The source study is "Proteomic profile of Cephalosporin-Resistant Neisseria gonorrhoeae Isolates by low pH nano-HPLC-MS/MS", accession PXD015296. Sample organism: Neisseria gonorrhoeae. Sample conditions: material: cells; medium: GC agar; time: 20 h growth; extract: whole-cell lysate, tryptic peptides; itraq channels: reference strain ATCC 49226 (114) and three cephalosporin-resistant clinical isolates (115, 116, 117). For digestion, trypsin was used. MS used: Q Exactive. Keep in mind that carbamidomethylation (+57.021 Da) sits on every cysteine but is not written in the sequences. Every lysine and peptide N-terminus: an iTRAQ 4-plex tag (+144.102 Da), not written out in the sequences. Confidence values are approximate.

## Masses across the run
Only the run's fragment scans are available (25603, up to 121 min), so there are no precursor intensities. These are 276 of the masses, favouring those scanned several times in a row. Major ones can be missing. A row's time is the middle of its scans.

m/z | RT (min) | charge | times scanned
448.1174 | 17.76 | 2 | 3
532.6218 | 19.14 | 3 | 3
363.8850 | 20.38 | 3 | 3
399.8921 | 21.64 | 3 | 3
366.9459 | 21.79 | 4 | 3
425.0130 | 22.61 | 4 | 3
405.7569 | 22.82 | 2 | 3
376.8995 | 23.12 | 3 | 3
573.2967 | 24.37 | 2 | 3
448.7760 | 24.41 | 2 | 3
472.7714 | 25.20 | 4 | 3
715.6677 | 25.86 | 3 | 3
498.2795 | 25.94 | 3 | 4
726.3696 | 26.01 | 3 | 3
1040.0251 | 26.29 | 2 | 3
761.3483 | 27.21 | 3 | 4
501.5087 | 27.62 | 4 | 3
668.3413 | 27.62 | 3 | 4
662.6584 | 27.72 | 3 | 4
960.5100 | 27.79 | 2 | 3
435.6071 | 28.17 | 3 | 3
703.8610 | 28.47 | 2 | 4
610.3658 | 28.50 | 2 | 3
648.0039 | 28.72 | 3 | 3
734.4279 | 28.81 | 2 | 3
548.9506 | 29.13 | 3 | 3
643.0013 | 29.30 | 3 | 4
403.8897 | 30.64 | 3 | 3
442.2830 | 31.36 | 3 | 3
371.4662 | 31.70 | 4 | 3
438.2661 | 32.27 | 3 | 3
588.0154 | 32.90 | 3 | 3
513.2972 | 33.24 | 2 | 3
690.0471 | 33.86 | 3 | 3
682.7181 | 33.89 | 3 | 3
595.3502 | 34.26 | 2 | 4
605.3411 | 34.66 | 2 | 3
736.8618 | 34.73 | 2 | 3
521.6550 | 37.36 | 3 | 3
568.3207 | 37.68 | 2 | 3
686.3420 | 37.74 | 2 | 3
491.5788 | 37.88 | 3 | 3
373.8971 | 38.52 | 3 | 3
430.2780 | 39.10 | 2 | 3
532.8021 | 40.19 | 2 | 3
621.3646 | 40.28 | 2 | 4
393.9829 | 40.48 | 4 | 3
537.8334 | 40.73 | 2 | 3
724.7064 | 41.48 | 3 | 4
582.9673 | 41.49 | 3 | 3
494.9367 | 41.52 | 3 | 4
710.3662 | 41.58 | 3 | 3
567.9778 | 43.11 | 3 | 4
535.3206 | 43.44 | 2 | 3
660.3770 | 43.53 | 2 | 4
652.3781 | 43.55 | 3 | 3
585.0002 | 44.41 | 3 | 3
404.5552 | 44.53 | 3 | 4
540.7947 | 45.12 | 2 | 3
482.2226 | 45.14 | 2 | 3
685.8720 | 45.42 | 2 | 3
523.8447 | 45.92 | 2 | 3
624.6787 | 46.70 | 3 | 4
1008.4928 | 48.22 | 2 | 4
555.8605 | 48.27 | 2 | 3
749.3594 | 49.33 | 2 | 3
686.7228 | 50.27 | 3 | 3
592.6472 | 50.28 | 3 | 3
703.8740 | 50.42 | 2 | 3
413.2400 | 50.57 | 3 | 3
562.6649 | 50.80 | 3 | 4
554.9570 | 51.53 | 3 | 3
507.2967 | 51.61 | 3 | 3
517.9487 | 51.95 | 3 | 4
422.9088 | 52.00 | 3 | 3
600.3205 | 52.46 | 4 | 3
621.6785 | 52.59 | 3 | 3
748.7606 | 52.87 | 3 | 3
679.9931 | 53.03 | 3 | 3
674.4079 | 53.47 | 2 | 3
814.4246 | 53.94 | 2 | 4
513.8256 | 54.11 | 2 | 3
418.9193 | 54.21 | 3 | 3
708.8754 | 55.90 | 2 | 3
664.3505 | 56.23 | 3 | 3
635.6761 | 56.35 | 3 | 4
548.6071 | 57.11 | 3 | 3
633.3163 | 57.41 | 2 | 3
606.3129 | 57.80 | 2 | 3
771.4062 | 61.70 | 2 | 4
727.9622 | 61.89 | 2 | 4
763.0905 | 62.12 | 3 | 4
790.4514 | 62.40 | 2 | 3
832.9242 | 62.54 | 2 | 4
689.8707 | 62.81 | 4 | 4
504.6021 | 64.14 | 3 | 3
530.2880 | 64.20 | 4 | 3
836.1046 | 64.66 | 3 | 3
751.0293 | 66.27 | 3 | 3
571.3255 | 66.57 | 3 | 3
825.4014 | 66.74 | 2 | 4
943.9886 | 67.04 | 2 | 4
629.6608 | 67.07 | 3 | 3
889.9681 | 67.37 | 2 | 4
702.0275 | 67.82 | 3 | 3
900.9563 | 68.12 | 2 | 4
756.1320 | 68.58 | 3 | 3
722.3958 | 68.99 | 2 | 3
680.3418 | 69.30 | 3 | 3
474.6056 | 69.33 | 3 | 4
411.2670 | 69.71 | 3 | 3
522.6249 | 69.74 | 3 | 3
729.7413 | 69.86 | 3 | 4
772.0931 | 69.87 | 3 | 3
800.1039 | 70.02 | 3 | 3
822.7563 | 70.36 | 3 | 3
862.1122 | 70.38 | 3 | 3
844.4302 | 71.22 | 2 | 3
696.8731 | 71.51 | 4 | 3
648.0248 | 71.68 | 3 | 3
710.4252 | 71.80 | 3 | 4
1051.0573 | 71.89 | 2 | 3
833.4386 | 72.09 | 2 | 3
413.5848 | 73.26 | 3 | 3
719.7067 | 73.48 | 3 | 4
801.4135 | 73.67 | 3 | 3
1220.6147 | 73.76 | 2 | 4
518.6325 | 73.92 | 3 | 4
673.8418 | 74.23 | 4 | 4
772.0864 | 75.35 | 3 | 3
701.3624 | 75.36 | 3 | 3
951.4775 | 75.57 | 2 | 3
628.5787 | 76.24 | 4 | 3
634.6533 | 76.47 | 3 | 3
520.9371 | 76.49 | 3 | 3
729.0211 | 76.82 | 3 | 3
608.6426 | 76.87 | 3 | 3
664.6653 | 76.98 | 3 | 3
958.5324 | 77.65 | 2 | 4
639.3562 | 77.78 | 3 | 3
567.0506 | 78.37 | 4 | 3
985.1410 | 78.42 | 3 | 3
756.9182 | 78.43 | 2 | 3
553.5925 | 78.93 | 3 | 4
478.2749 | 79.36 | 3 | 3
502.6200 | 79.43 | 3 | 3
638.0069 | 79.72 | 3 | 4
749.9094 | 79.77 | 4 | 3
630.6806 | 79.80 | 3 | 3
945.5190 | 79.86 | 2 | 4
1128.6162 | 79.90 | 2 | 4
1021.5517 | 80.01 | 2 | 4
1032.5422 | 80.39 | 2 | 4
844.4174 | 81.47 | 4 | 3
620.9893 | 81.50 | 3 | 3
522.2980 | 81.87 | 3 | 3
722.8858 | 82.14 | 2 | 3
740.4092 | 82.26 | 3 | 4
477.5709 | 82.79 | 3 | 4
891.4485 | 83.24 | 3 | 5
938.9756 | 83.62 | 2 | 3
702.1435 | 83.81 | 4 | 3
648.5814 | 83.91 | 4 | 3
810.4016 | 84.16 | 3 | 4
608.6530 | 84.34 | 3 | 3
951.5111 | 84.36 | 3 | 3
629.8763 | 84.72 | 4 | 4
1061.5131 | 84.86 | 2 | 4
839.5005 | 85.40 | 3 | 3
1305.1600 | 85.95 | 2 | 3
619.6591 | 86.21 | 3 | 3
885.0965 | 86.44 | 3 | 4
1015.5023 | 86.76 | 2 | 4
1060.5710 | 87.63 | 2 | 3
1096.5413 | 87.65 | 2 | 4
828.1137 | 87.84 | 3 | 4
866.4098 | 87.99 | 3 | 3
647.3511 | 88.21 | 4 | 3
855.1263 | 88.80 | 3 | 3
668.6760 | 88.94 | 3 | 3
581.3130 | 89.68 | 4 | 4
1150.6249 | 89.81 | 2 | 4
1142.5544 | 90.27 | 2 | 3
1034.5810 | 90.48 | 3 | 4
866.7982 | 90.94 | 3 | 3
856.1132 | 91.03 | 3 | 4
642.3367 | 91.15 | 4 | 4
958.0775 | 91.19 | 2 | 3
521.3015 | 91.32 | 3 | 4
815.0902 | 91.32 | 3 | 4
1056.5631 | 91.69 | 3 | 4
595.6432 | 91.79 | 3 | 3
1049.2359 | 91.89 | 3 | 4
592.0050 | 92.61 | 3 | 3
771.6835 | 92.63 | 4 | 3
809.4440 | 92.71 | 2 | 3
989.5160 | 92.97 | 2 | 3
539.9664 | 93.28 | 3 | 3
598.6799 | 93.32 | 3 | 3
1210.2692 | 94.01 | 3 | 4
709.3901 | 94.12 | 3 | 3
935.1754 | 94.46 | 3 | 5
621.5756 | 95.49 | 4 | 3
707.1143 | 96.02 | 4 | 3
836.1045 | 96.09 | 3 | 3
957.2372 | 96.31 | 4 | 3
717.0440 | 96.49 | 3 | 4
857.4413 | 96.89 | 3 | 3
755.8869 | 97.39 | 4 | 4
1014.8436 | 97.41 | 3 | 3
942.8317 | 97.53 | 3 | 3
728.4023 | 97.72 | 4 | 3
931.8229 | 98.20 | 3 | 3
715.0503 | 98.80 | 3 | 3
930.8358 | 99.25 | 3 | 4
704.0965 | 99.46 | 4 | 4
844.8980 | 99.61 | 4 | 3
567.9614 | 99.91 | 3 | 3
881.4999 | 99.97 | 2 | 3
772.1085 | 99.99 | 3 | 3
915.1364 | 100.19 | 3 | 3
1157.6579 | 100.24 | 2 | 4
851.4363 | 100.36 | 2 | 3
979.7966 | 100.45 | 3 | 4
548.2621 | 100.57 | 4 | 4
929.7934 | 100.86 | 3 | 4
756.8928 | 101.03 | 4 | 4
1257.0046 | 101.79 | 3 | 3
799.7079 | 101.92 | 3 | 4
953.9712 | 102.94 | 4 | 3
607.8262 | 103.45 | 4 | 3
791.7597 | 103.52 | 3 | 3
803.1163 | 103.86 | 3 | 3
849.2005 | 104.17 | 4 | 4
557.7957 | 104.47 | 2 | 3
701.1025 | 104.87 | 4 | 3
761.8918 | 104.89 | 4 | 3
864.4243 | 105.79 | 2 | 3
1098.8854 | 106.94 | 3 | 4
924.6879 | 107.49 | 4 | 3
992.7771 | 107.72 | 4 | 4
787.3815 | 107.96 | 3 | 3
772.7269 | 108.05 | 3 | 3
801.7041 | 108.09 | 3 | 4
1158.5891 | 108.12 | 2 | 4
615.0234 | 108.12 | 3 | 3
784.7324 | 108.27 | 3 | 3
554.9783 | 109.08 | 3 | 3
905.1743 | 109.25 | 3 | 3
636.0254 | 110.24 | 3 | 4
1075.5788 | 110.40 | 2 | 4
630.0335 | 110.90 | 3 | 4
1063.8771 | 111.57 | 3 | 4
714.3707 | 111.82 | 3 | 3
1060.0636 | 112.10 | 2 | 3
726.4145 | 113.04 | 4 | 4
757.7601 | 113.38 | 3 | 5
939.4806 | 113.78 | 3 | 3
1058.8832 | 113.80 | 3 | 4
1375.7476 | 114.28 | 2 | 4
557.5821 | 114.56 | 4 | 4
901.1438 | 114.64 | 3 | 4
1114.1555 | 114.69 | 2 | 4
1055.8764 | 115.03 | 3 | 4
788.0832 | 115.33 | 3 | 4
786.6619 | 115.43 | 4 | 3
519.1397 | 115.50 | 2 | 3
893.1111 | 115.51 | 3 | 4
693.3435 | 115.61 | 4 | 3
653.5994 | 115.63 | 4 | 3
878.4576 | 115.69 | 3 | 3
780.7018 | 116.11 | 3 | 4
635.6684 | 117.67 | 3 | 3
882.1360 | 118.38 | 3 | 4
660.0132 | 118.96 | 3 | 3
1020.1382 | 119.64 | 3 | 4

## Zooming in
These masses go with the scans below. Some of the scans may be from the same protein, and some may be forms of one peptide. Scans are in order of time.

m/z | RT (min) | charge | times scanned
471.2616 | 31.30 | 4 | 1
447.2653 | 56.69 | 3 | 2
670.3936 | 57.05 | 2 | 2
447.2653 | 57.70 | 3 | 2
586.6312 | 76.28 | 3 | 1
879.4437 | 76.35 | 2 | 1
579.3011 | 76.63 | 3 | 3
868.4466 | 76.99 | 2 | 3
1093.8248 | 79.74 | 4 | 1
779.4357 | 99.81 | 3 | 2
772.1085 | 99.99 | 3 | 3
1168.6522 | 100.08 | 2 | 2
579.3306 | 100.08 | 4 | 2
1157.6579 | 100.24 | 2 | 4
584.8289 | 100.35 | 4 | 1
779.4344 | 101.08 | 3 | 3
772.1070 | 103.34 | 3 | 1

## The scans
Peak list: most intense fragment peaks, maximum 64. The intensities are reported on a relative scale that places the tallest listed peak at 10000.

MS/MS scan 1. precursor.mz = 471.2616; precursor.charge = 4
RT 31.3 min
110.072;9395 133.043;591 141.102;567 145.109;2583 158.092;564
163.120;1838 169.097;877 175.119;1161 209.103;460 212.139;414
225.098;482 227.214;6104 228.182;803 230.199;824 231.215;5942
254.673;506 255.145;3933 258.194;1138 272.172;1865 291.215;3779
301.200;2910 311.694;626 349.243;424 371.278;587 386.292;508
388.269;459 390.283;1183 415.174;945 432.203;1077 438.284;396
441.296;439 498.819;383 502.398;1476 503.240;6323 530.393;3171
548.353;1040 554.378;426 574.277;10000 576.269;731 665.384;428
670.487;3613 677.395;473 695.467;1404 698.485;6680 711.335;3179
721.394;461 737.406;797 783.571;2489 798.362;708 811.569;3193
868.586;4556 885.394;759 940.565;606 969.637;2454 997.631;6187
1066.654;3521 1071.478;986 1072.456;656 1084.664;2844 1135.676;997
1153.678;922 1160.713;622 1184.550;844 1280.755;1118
Annotation:
110.07 Imm-H
133.04 Imm-C(cam)
141.10 internal PA-CO
145.11 intact tag
158.09 y1-NH3
169.10 internal PA
175.12 y1
209.10 internal HA
225.10 internal SH
230.20 a1
255.15 y2-NH3
258.19 b1
272.17 y2
415.17 y3-NH3
432.20 y3
441.30 internal KPA
502.40 a2
503.24 y4
530.39 b2
554.38 internal KPAL
574.28 y5
670.49 a4
698.49 b4
711.34 y6
783.57 a5
798.36 y7
811.57 b5
868.59 b6
885.39 y8
969.64 a7
997.63 b7
1066.65 b8-H2O
1071.48 y10
1084.66 b8
1153.68 b9-H2O
1184.55 y11
Best match: LKPALGESSHAACPR - secure, 99%
Protein: Ribonuclease E (rne, Q5F5Y3)

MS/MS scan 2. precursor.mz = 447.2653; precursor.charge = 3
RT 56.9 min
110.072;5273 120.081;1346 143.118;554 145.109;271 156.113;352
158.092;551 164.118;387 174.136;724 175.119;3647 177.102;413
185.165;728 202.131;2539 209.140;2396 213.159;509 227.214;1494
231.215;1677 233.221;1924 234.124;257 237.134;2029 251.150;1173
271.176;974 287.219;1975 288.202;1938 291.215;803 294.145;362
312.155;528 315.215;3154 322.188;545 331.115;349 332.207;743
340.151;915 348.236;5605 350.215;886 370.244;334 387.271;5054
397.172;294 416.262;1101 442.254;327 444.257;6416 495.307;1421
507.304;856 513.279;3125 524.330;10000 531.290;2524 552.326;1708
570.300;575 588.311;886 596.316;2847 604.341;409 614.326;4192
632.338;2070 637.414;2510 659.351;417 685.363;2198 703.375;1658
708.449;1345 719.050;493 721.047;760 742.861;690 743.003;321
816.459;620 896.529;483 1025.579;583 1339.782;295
Annotation:
110.07 Imm-H
145.11 intact tag
158.09 y1-NH3
174.14 a1
175.12 y1
185.17 internal VL-CO
202.13 b1
209.14 internal HV-CO
213.16 internal VL
237.13 internal HV
251.15 internal LH
271.18 y2-NH3
287.22 a2
288.20 y2
315.22 b2
322.19 internal ALH
370.24 y3-NH3
387.27 y3
416.26 a3
444.26 b3
507.30 y4-NH3
513.28 b4-H2O
524.33 y4
531.29 b4
604.34 a5
614.33 b5-H2O
632.34 b5
637.41 y5
685.36 b6-H2O
703.38 b6
708.45 y6
816.46 b7
896.53 y8
1025.58 y9
1339.78 precursor
Best match: GIESTALHVLR - secure, 99%
Protein: Ribonuclease E (rne, Q5F5Y3)

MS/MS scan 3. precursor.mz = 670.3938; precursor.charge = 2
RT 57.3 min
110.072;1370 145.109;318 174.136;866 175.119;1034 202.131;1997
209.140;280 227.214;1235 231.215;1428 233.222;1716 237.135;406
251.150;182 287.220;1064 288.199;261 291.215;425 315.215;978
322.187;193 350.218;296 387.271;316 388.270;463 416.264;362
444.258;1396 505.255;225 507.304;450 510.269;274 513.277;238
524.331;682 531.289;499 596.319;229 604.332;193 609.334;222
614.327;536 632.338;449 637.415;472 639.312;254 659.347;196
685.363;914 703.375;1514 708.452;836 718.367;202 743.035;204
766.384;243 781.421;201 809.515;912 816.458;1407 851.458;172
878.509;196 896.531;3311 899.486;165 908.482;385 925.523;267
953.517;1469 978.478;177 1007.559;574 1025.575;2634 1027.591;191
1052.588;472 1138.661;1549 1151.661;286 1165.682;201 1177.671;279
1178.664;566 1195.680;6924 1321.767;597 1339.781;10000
The same neutral mass as scan 2, at another charge and at about the same time. Shared peaks include that scan's b7, y1, y3, y4, y5, y6, y8 and y9.
Annotation:
110.07 Imm-H
145.11 intact tag
174.14 a1
175.12 y1
202.13 b1
209.14 internal HV-CO
237.14 internal HV
251.15 internal LH
287.22 a2
315.22 b2
322.19 internal ALH
350.22 internal LHV
387.27 y3
416.26 a3
444.26 b3
507.30 y4-NH3
513.28 b4-H2O
524.33 y4
531.29 b4
614.33 b5-H2O
632.34 b5
637.42 y5
685.36 b6-H2O
703.38 b6
708.45 y6
816.46 b7
896.53 y8
925.52 a8
953.52 b8
1007.56 y9-H2O
1025.58 y9
1052.59 b9
1138.66 y10
1339.78 precursor
Best match: GIESTALHVLR - secure, 99%
Protein: Ribonuclease E (rne, Q5F5Y3)

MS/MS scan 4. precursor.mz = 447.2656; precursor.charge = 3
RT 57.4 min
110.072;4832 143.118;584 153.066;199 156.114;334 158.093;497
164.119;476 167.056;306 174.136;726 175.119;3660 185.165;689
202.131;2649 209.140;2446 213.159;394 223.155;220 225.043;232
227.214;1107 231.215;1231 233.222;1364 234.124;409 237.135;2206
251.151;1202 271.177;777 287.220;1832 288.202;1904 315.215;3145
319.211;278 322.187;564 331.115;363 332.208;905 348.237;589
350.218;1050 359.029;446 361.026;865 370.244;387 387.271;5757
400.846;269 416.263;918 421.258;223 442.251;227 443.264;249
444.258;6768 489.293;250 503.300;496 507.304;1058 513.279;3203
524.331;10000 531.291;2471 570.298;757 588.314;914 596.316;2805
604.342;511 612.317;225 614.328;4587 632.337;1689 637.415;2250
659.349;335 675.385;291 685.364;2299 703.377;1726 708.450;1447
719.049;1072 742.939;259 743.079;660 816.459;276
The same precursor as scan 2. The peaks in common include that scan's b6, b7, y1, y2, y3, y4, y5 and y6.
Annotation:
110.07 Imm-H
158.09 y1-NH3
174.14 a1
175.12 y1
185.17 internal VL-CO
202.13 b1
209.14 internal HV-CO
213.16 internal VL
223.16 internal LH-CO
237.14 internal HV
251.15 internal LH
271.18 y2-NH3
287.22 a2
288.20 y2
315.22 b2
319.21 y5^2
322.19 internal ALH
350.22 internal LHV
370.24 y3-NH3
387.27 y3
416.26 a3
421.26 internal ALHV
444.26 b3
507.30 y4-NH3
513.28 b4-H2O
524.33 y4
531.29 b4
604.34 a5
614.33 b5-H2O
632.34 b5
637.42 y5
685.36 b6-H2O
703.38 b6
708.45 y6
816.46 b7
Best match: GIESTALHVLR - secure, 99%
Protein: Ribonuclease E (rne, Q5F5Y3)

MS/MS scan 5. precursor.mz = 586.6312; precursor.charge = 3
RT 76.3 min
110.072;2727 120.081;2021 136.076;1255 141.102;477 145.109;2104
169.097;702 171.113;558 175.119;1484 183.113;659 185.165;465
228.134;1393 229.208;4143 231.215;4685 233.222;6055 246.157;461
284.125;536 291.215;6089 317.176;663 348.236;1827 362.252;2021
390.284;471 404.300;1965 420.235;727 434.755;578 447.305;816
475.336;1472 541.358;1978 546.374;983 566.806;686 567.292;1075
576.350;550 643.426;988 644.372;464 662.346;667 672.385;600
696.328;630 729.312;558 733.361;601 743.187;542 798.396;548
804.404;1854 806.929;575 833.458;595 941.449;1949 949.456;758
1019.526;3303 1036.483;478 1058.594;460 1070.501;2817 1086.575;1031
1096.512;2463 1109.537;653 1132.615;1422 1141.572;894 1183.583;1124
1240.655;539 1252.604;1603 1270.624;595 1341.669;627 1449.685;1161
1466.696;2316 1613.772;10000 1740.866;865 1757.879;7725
Annotation:
110.07 Imm-H
120.08 Imm-F
145.11 intact tag
175.12 y1
420.24 b2
567.29 y5
696.33 y6
949.46 b6
1449.69 y12-NH3
1466.70 y12
Best match: FQIEHQIESAFSR, carrying a sodium ion in place of a proton (+21.982 Da) at an undetermined site - outside chance, 30%
Protein: Ribonuclease E (rne, Q5F5Y3), if the peptide is right

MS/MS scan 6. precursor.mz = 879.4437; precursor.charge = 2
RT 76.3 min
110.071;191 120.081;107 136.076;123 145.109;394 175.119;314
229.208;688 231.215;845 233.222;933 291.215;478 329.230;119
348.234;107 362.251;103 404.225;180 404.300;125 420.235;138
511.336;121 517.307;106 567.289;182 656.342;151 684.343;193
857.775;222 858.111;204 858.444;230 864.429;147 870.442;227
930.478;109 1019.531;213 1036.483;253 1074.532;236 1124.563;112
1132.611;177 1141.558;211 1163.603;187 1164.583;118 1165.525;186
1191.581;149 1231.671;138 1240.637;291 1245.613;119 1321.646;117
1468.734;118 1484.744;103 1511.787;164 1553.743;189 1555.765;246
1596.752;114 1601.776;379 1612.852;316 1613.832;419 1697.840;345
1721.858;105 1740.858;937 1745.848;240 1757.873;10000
Annotation:
110.07 Imm-H
120.08 Imm-F
145.11 intact tag
175.12 y1
420.24 b2
567.29 y5
684.34 b4
1074.53 y9
1191.58 b8
1757.87 precursor
Best match: FQIEHQIESAFSR and a sodium ion in place of a proton (+21.982 Da), position not fixed by the fragments - outside chance, 30%
Protein: Ribonuclease E (rne, Q5F5Y3), if the peptide is right

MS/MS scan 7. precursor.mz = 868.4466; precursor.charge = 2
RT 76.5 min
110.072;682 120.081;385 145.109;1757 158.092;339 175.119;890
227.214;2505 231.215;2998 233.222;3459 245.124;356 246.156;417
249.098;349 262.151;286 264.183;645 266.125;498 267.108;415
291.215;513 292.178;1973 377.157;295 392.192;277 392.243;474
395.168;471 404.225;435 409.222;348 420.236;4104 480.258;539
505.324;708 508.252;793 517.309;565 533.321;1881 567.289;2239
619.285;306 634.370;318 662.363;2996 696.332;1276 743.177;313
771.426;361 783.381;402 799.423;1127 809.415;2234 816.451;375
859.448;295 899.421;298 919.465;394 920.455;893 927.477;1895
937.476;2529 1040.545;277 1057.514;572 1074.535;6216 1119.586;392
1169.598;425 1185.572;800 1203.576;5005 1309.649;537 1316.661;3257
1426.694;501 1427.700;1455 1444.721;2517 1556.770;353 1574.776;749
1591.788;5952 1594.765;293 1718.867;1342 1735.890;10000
Annotation:
110.07 Imm-H
120.08 Imm-F
145.11 intact tag
158.09 y1-NH3
175.12 y1
245.12 y2-NH3
249.10 internal EH-H2O
262.15 y2
264.18 a1
266.13 internal HQ
267.11 internal EH
292.18 b1
377.16 internal EHQ-H2O
392.19 y3-NH3
392.24 a2
395.17 internal EHQ
409.22 y3
420.24 b2
480.26 y4
505.32 a3
508.25 internal QIEH
533.32 b3
567.29 y5
634.37 a4
662.36 b4
696.33 y6
771.43 a5
799.42 b5
809.42 y7
859.45 precursor-H2O^2
919.47 y8-H2O
920.46 y8-NH3
927.48 b6
937.48 y8
1057.51 y9-NH3
1074.54 y9
1169.60 b8
1185.57 y10-H2O
1203.58 y10
1316.66 y11
1427.70 y12-NH3
1444.72 y12
1735.89 precursor
Best match: FQIEHQIESAFSR - secure, 99%
Protein: Ribonuclease E (rne, Q5F5Y3)

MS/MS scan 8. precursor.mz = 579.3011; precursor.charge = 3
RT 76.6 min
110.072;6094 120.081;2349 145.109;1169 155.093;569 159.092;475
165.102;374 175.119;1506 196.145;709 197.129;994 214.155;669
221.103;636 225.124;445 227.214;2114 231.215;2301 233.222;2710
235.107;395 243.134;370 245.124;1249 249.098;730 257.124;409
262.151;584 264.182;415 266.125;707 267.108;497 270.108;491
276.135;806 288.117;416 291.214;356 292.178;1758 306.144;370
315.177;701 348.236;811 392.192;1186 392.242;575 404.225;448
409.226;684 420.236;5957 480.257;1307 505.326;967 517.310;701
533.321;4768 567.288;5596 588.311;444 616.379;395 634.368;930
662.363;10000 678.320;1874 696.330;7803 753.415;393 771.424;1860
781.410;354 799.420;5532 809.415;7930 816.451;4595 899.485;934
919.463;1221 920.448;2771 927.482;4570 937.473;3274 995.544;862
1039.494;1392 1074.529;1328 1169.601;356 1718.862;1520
The same neutral mass as scan 7, at another charge and at about the same time. The peaks in common include that scan's y1, y2, y4, y5, y6, y7, y8 and y9.
Annotation:
110.07 Imm-H
120.08 Imm-F
145.11 intact tag
175.12 y1
225.12 internal IE-H2O
235.11 internal FS
243.13 internal IE
245.12 y2-NH3
249.10 internal EH-H2O
262.15 y2
264.18 a1
266.13 internal HQ
267.11 internal EH
270.11 internal ESA-H2O
288.12 internal ESA
292.18 b1
306.14 internal SAF
392.19 y3-NH3
392.24 a2
420.24 b2
480.26 y4
505.33 a3
533.32 b3
567.29 y5
634.37 a4
662.36 b4
678.32 y6-H2O
696.33 y6
771.42 a5
781.41 b5-H2O
799.42 b5
809.42 y7
899.49 a6
919.46 y8-H2O
920.45 y8-NH3
927.48 b6
937.47 y8
1074.53 y9
1169.60 b8
Best match: FQIEHQIESAFSR - secure, 99%
Protein: Ribonuclease E (rne, Q5F5Y3)

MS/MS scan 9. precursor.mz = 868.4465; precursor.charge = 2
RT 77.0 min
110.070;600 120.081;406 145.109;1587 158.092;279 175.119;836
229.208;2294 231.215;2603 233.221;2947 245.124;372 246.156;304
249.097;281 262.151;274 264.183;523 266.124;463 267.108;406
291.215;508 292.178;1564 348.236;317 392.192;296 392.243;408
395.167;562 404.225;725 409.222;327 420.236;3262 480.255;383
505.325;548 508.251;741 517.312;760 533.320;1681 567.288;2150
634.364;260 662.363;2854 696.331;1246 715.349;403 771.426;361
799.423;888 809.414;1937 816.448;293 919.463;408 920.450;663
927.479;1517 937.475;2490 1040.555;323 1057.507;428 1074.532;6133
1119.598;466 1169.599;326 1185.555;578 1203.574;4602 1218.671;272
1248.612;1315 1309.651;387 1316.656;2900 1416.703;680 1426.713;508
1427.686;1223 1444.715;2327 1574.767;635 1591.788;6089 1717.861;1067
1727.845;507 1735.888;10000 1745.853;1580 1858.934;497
Same precursor as scan 7. Shared peaks include that scan's y5, y6, y7, y8, y9, y10, y11 and y12.
Annotation:
110.07 Imm-H
120.08 Imm-F
145.11 intact tag
158.09 y1-NH3
175.12 y1
245.12 y2-NH3
249.10 internal EH-H2O
262.15 y2
264.18 a1
266.12 internal HQ
267.11 internal EH
292.18 b1
392.19 y3-NH3
392.24 a2
395.17 internal EHQ
409.22 y3
420.24 b2
480.26 y4
505.33 a3
508.25 internal QIEH
533.32 b3
567.29 y5
634.36 a4
662.36 b4
696.33 y6
771.43 a5
799.42 b5
809.41 y7
919.46 y8-H2O
920.45 y8-NH3
927.48 b6
937.48 y8
1040.56 b7
1057.51 y9-NH3
1074.53 y9
1169.60 b8
1185.56 y10-H2O
1203.57 y10
1316.66 y11
1426.71 y12-H2O
1427.69 y12-NH3
1444.72 y12
1735.89 precursor
Best match: FQIEHQIESAFSR - secure, 99%
Protein: Ribonuclease E (rne, Q5F5Y3)

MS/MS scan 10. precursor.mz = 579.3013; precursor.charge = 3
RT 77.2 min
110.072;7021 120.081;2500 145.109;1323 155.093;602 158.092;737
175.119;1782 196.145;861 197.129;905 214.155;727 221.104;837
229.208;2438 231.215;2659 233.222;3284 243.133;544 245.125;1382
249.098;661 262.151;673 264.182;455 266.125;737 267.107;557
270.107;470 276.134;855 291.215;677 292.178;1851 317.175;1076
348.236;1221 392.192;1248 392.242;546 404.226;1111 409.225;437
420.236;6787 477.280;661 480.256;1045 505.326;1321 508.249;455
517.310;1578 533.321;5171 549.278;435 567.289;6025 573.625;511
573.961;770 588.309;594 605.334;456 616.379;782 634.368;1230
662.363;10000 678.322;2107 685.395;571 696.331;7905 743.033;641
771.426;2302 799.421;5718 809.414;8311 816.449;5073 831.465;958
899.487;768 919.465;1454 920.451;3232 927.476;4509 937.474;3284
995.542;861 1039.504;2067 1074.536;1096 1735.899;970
Same precursor as scan 8. Recurring here: that scan's y1, y2, y4, y5, y6, y7, y8 and y9.
Annotation:
110.07 Imm-H
120.08 Imm-F
145.11 intact tag
158.09 y1-NH3
175.12 y1
243.13 internal IE
245.13 y2-NH3
249.10 internal EH-H2O
262.15 y2
264.18 a1
266.13 internal HQ
267.11 internal EH
292.18 b1
392.19 y3-NH3
392.24 a2
420.24 b2
480.26 y4
505.33 a3
508.25 internal QIEH
533.32 b3
549.28 y5-H2O
567.29 y5
573.63 precursor-NH3^3
573.96 precursor-NH3^3 13C
634.37 a4
662.36 b4
678.32 y6-H2O
696.33 y6
771.43 a5
799.42 b5
809.41 y7
899.49 a6
919.47 y8-H2O
920.45 y8-NH3
927.48 b6
937.47 y8
1074.54 y9
1735.90 precursor
Best match: FQIEHQIESAFSR - secure, 99%
Protein: Ribonuclease E (rne, Q5F5Y3)

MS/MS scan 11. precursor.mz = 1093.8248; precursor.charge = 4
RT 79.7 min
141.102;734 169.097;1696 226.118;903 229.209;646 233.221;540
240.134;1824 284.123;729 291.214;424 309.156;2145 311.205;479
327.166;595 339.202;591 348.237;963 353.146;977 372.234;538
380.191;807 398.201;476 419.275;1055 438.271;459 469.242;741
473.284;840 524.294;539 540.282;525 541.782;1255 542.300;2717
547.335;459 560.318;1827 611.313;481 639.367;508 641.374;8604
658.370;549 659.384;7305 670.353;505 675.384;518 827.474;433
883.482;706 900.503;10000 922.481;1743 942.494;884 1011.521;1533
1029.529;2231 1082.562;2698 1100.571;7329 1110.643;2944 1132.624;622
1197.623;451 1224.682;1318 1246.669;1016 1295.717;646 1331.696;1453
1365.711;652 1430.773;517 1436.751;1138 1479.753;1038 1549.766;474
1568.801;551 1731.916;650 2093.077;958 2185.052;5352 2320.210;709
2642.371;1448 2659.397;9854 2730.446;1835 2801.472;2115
Annotation:
291.21 y1
541.78 y8^2
883.48 y15^2
900.50 b9
1011.52 y27^3
1082.56 y8
Best match: SVSLPSGGAIVIDHTEALVSIDVN(+0.98)SARATRGADIEDTAFK - outside chance, 20%; alternatively SVSLPSGGAIVIDHTEALVSIDVNSARATRGADIEDTAFK with an M+1 precursor - outside chance, 10%
Protein: Ribonuclease E (rne, Q5F5Y3), if the peptide is right

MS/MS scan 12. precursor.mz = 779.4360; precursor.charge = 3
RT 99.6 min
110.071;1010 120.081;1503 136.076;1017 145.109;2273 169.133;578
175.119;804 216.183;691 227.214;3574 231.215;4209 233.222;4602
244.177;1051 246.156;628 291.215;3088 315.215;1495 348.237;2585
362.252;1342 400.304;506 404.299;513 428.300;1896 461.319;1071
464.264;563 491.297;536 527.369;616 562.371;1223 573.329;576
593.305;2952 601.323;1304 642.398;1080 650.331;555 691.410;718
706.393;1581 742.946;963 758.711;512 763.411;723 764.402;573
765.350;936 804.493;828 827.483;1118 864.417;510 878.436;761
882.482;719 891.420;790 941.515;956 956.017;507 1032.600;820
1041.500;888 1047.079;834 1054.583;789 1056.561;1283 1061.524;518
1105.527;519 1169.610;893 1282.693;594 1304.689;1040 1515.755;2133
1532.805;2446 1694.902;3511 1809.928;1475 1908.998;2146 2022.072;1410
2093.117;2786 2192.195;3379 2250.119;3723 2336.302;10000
Annotation:
145.11 intact tag
216.18 a1
244.18 b1
291.22 y1
315.22 b2
348.24 y2
400.30 a3
428.30 b3
461.32 y3
527.37 b4
562.37 y4
642.40 b5
691.41 y5
804.49 y6
827.48 b7
941.52 b8
1032.60 y8
1047.08 y18^2
1169.61 y9
1282.69 y10
1304.69 b11
1515.76 b13-NH3
1532.81 b13
1694.90 y14
1809.93 y15
1909.00 y16
2022.07 y17
2093.12 y18
2336.30 precursor
Best match: VAIVDGQNLLDLDIETLGK with a sodium ion in place of a proton (+21.982 Da); the site is not settled - probable, 90%
Protein: Ribonuclease E (rne, Q5F5Y3)

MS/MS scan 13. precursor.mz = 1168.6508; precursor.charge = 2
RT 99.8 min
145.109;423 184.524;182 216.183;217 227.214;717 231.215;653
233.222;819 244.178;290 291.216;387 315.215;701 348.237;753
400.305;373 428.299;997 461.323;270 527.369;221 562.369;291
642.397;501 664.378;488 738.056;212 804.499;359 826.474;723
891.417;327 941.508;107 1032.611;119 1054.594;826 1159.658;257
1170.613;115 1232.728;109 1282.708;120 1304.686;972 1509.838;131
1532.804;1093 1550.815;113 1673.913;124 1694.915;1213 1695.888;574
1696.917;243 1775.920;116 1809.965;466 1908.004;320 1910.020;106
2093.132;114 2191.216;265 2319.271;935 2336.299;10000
Annotation: no ion series assigned
Best match: unknown

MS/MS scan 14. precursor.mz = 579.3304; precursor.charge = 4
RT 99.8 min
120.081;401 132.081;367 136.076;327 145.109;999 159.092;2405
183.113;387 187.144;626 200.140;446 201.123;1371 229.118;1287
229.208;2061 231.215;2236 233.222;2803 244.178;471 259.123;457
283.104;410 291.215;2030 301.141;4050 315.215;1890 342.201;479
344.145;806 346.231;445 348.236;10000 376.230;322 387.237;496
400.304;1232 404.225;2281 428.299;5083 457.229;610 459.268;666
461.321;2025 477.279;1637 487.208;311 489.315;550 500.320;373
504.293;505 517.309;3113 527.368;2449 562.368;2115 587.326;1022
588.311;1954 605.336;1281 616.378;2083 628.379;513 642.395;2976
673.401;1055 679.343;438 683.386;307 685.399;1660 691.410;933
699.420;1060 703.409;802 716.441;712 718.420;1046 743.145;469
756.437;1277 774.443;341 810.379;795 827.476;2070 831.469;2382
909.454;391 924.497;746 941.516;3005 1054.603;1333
Compared with scan 12, this peptide measures about 21.99 Da lighter. Recurring here: that scan's b5, b7, b8, y1, y2, y3, y4 and y5.
Annotation:
145.11 intact tag
201.12 internal LD-CO
229.12 internal LD
244.18 b1
291.22 y1
315.22 b2
342.20 internal LLD
344.15 internal DLD
348.24 y2
400.30 a3
428.30 b3
457.23 internal LDLD
461.32 y3
527.37 b4
562.37 y4
642.40 b5
673.40 y5-H2O
691.41 y5
699.42 b6
827.48 b7
924.50 b8-NH3
941.52 b8
1054.60 b9
Best match: VAIVDGQNLLDLDIETLGK - secure, 99%
Protein: Ribonuclease E (rne, Q5F5Y3)
Probably co-isolated: TSALVSAGWLQEGK/3 at m/z 578.99, with b3 404.23, y3 477.28, b4 517.31, y4 605.34, b5 616.38, b6 703.41, y5 718.42, b7 774.44, b8 831.47

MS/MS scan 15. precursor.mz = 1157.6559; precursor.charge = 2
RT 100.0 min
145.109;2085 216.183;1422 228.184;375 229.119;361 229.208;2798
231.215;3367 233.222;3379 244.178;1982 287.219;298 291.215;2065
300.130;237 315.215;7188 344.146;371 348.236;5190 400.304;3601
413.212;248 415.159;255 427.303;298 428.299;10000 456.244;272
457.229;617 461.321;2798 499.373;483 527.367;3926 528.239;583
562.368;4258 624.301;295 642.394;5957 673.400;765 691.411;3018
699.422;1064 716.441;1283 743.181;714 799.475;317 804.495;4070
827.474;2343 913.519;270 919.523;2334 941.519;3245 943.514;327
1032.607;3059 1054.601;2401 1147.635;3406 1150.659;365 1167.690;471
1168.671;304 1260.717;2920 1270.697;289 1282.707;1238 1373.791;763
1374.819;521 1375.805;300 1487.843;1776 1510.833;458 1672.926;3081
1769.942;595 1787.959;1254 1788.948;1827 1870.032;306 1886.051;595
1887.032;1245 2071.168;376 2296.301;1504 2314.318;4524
Same neutral mass as scan 14, at another charge and at about the same time. Shared peaks include scan 14's b7, b8, b9, y1, y2, y3, y4 and y5.
Annotation:
145.11 intact tag
216.18 a1
229.12 internal LD
244.18 b1
287.22 a2
291.22 y1
300.13 internal GQN
315.22 b2
344.15 internal DLD
348.24 y2
400.30 a3
413.21 internal GQNL
415.16 internal DGQN
428.30 b3
456.24 internal NLLD
457.23 internal LDLD
461.32 y3
499.37 a4
527.37 b4
562.37 y4
642.39 b5
673.40 y5-H2O
691.41 y5
699.42 b6
799.48 a7
804.50 y6
827.47 b7
913.52 a8
919.52 y7
941.52 b8
1032.61 y8
1054.60 b9
1147.64 y9
1150.66 b10-NH3
1167.69 b10
1260.72 y10
1282.71 b11
1373.79 y11
1487.84 y12
1510.83 b13
1672.93 y14
1769.94 y15-H2O
1787.96 y15
1788.95 y15 13C
1887.03 y16
2314.32 precursor
Best match: VAIVDGQNLLDLDIETLGK - secure, 99%
Protein: Ribonuclease E (rne, Q5F5Y3)

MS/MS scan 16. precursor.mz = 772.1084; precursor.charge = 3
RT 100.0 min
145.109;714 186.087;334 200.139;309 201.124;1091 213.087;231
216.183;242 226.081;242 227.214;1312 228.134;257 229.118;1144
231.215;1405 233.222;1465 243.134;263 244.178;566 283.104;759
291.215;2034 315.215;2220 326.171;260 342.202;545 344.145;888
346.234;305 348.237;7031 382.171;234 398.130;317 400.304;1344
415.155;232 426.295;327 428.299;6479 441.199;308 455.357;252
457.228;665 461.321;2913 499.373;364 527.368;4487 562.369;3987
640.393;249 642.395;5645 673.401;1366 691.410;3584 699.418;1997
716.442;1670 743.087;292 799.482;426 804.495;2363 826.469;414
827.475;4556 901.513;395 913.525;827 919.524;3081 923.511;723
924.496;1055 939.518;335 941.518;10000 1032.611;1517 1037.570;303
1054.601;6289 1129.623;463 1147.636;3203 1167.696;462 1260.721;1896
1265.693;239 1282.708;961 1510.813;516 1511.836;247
Same neutral mass as scan 15, in a different charge state and at about the same time. The peaks in common include scan 15's y3, y4, y5, y6, y7, y8, y9 and y10.
Annotation:
145.11 intact tag
186.09 internal GQ
200.14 internal NL-CO
201.12 internal LD-CO
216.18 a1
228.13 internal NL
229.12 internal LD
243.13 internal IE
244.18 b1
291.22 y1
315.22 b2
342.20 internal LLD
344.15 internal DLD
348.24 y2
400.30 a3
415.16 internal DGQN
428.30 b3
457.23 internal LDLD
461.32 y3
499.37 a4
527.37 b4
562.37 y4
642.40 b5
673.40 y5-H2O
691.41 y5
699.42 b6
799.48 a7
804.50 y6
827.48 b7
901.51 y7-H2O
913.53 a8
919.52 y7
923.51 b8-H2O
924.50 b8-NH3
941.52 b8
1032.61 y8
1037.57 b9-NH3
1054.60 b9
1129.62 y9-H2O
1147.64 y9
1167.70 b10
1260.72 y10
1265.69 b11-NH3
1282.71 b11
1510.81 b13
Best match: VAIVDGQNLLDLDIETLGK - secure, 99%
Protein: Ribonuclease E (rne, Q5F5Y3)

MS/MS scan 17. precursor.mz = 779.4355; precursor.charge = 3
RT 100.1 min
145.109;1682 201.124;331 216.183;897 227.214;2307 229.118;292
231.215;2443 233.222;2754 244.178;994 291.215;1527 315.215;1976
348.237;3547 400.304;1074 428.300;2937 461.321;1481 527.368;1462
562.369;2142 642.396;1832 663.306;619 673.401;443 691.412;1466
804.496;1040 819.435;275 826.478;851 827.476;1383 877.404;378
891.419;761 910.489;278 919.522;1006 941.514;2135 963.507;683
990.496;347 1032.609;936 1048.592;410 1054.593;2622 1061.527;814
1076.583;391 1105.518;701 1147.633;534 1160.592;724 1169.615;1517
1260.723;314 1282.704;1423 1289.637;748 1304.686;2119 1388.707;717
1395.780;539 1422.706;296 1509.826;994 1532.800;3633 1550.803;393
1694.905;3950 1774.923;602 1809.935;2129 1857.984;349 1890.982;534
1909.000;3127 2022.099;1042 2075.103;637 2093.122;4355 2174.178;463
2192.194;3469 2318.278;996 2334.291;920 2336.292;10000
Annotation: no ion series assigned
Best match: no reliable match

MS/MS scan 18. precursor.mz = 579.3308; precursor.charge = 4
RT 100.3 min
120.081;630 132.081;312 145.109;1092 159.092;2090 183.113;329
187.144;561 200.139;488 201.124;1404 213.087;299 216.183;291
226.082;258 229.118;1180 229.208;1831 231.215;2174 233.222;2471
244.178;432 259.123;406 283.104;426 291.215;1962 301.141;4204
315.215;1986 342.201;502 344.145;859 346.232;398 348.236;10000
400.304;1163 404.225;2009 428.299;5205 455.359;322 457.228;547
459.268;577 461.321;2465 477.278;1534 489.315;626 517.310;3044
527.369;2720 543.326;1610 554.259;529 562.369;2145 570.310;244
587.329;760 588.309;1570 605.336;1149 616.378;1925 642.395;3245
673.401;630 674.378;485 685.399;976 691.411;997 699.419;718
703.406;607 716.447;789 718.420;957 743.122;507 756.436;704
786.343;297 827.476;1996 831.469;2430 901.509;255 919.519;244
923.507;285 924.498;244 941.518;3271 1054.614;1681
The same precursor as scan 14. The peaks in common include that scan's b6, b7, b8, y1, y2, y3, y4 and y5.
Annotation:
145.11 intact tag
201.12 internal LD-CO
216.18 a1
229.12 internal LD
244.18 b1
291.22 y1
315.22 b2
342.20 internal LLD
344.15 internal DLD
348.24 y2
400.30 a3
428.30 b3
457.23 internal LDLD
461.32 y3
527.37 b4
562.37 y4
642.40 b5
673.40 y5-H2O
691.41 y5
699.42 b6
827.48 b7
901.51 y7-H2O
919.52 y7
923.51 b8-H2O
924.50 b8-NH3
941.52 b8
Best match: VAIVDGQNLLDLDIETLGK - secure, 99%
Protein: Ribonuclease E (rne, Q5F5Y3)
Probably co-isolated: TSALVSAGWLQEGK/3 at m/z 578.99, with b3 404.23, y3 477.28, b4 517.31, y4 605.34, b5 616.38, b6 703.41, y5 718.42, b8 831.47

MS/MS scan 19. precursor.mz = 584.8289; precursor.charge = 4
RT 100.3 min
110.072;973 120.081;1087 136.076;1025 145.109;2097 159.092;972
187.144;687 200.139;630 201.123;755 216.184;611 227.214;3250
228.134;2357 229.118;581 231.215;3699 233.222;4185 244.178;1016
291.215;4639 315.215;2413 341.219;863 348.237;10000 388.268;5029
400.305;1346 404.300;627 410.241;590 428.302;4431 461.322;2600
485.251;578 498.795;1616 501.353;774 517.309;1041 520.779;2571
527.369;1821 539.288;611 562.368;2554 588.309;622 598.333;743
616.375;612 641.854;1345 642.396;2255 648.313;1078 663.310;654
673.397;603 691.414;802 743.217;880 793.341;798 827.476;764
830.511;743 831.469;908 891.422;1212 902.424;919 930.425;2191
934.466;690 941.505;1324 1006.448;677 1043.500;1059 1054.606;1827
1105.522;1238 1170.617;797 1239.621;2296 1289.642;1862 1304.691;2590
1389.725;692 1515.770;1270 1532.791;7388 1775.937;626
Same neutral mass as scan 12, at another charge. A modification may sit on another residue here, which would move the fragments between the two sites. The peaks in common include that scan's b4, b5, b7, y1, y2, y3, y4 and y5.
Annotation:
145.11 intact tag
200.14 internal NL-CO
201.12 internal LD-CO
216.18 a1
228.13 internal NL
229.12 internal LD
244.18 b1
291.22 y1
315.22 b2
341.22 internal NLL
348.24 y2
400.31 a3
428.30 b3
461.32 y3
527.37 b4
562.37 y4
641.85 y10^2
642.40 b5
673.40 y5-H2O
691.41 y5
827.48 b7
1054.61 b9
1515.77 b13-NH3
Best match: VAIVDGQNLLDLDIETLGK with a sodium ion in place of a proton (+21.982 Da) (unlocalised) - probable, 90%
Protein: Ribonuclease E (rne, Q5F5Y3)

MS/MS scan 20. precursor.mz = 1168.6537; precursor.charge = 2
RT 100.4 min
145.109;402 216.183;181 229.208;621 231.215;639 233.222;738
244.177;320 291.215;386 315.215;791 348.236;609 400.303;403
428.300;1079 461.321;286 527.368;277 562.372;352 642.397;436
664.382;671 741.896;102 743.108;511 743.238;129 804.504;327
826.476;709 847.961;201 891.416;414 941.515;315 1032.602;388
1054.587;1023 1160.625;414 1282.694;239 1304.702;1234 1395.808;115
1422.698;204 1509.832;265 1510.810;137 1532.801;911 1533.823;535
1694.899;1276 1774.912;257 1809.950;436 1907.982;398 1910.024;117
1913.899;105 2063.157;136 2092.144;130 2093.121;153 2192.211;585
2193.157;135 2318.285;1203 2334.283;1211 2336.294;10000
The same neutral mass and time as scan 19, whose b2, b3, b4, b5, b9, y2, y3 and y4 are here too. So this is probably the same peptide, though this scan can't settle it alone.
Annotation: no ion series assigned
Best match: none found

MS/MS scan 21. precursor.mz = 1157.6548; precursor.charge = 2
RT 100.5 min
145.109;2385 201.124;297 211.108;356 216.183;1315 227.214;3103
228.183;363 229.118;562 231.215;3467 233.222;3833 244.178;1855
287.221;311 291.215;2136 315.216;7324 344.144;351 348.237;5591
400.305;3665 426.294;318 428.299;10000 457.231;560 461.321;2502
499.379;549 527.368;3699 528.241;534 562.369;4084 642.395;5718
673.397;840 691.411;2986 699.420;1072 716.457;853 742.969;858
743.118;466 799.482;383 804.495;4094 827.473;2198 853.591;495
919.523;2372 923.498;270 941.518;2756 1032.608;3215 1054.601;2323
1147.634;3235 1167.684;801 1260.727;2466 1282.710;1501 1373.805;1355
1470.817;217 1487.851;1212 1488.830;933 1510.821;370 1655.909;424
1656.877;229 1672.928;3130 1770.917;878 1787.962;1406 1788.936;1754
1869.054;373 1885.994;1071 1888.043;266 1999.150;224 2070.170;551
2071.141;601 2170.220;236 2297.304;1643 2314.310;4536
Same neutral mass as scan 18, at another charge and at about the same time. The peaks in common include scan 18's b7, b8, y1, y2, y3, y4, y5 and y7.
Annotation:
145.11 intact tag
201.12 internal LD-CO
216.18 a1
229.12 internal LD
244.18 b1
287.22 a2
291.22 y1
315.22 b2
344.14 internal DLD
348.24 y2
400.31 a3
428.30 b3
457.23 internal LDLD
461.32 y3
527.37 b4
562.37 y4
642.40 b5
673.40 y5-H2O
691.41 y5
699.42 b6
799.48 a7
804.50 y6
827.47 b7
919.52 y7
941.52 b8
1032.61 y8
1054.60 b9
1147.63 y9
1167.68 b10
1260.73 y10
1282.71 b11
1373.81 y11
1470.82 y12-NH3
1487.85 y12
1510.82 b13
1655.91 y14-NH3
1672.93 y14
1770.92 y15-NH3
1787.96 y15
2071.14 y18
2314.31 precursor
Best match: VAIVDGQNLLDLDIETLGK - secure, 99%
Protein: Ribonuclease E (rne, Q5F5Y3)

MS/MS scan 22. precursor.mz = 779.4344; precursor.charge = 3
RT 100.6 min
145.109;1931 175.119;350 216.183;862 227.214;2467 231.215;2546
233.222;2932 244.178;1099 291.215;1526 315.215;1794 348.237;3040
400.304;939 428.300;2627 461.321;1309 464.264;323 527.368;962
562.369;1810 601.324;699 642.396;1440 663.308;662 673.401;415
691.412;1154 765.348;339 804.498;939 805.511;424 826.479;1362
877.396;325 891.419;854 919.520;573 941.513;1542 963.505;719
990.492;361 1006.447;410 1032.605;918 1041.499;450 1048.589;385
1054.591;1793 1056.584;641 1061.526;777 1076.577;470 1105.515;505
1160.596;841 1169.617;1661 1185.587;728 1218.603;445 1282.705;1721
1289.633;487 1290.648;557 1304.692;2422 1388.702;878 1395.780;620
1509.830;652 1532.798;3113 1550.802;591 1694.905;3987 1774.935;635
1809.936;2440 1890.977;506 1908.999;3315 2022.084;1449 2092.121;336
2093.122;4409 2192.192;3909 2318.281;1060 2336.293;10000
The same neutral mass and time as scan 19, whose b3, b4, b5, b9, y2, y3, y4 and y5 are here too. So this is probably the same peptide, although on its own this scan gives no match.
Annotation: no ion series assigned
Best match: no reliable match

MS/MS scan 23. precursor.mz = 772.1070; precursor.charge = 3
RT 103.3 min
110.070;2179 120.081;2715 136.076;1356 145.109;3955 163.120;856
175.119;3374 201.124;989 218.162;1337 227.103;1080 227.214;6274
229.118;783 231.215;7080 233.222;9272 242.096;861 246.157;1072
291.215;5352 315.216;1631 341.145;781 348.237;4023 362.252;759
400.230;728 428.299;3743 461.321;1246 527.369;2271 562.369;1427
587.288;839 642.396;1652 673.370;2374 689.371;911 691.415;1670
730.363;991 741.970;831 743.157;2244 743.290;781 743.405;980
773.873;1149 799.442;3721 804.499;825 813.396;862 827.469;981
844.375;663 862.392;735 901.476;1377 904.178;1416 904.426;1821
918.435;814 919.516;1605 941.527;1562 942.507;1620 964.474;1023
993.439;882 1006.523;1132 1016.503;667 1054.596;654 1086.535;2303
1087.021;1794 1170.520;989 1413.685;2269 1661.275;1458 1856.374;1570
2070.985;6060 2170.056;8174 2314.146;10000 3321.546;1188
Same neutral mass as scan 15, at another charge, but 3 min later. The peaks in common include that scan's b9, y1, y2, y3, y4, y5, y6 and y7.
Annotation:
145.11 intact tag
291.22 y1
315.22 b2
348.24 y2
428.30 b3
461.32 y3
527.37 b4
562.37 y4
642.40 b5
691.42 y5
799.44 y13-H2O^2
804.50 y6
827.47 b7
919.52 y7
941.53 b8
1054.60 b9
Best match: VAIVDGQNLLDLDIETLGK - secure, 99%
Protein: Ribonuclease E (rne, Q5F5Y3)

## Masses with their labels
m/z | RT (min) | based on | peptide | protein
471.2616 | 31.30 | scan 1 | LKPALGESSHAACPR | rne
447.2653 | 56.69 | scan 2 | GIESTALHVLR | rne
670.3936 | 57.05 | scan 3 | GIESTALHVLR | rne
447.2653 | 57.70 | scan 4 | GIESTALHVLR | rne
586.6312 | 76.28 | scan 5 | FQIEHQIESAFSR with a sodium ion in place of a proton (+21.982 Da); the site is not settled (only a guess) | rne, if the peptide is right
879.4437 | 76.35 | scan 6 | FQIEHQIESAFSR, carrying a sodium ion in place of a proton (+21.982 Da) at an undetermined site (only a guess) | rne, if the peptide is right
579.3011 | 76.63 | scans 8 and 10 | FQIEHQIESAFSR | rne
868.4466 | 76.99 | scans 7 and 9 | FQIEHQIESAFSR | rne
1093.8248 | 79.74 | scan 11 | SVSLPSGGAIVIDHTEALVSIDVN(+0.98)SARATRGADIEDTAFK (only a guess) | rne, if the peptide is right
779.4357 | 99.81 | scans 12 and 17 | VAIVDGQNLLDLDIETLGK plus a sodium ion in place of a proton (+21.982 Da), site not determined | rne
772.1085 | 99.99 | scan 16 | VAIVDGQNLLDLDIETLGK | rne
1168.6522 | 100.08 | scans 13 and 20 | not assigned | -
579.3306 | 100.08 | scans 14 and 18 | VAIVDGQNLLDLDIETLGK | rne
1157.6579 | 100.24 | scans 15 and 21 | VAIVDGQNLLDLDIETLGK | rne
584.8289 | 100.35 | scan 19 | VAIVDGQNLLDLDIETLGK plus a sodium ion in place of a proton (+21.982 Da), site not determined | rne
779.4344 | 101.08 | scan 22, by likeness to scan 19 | VAIVDGQNLLDLDIETLGK, carrying a sodium ion in place of a proton (+21.982 Da) at an undetermined site | rne
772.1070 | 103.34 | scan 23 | VAIVDGQNLLDLDIETLGK | rne

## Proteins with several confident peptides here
- Scans 1, 2, 3, 4, 7, 8, 9, 10, 12, 14, 15, 16, 18, 19, 21 and 23: 4 peptides of Ribonuclease E (rne, Q5F5Y3). These scans cover residues 16-34, 266-278, 389-403 and 412-422 of its 919 residues. Scans 5, 6 and 11 may belong here too.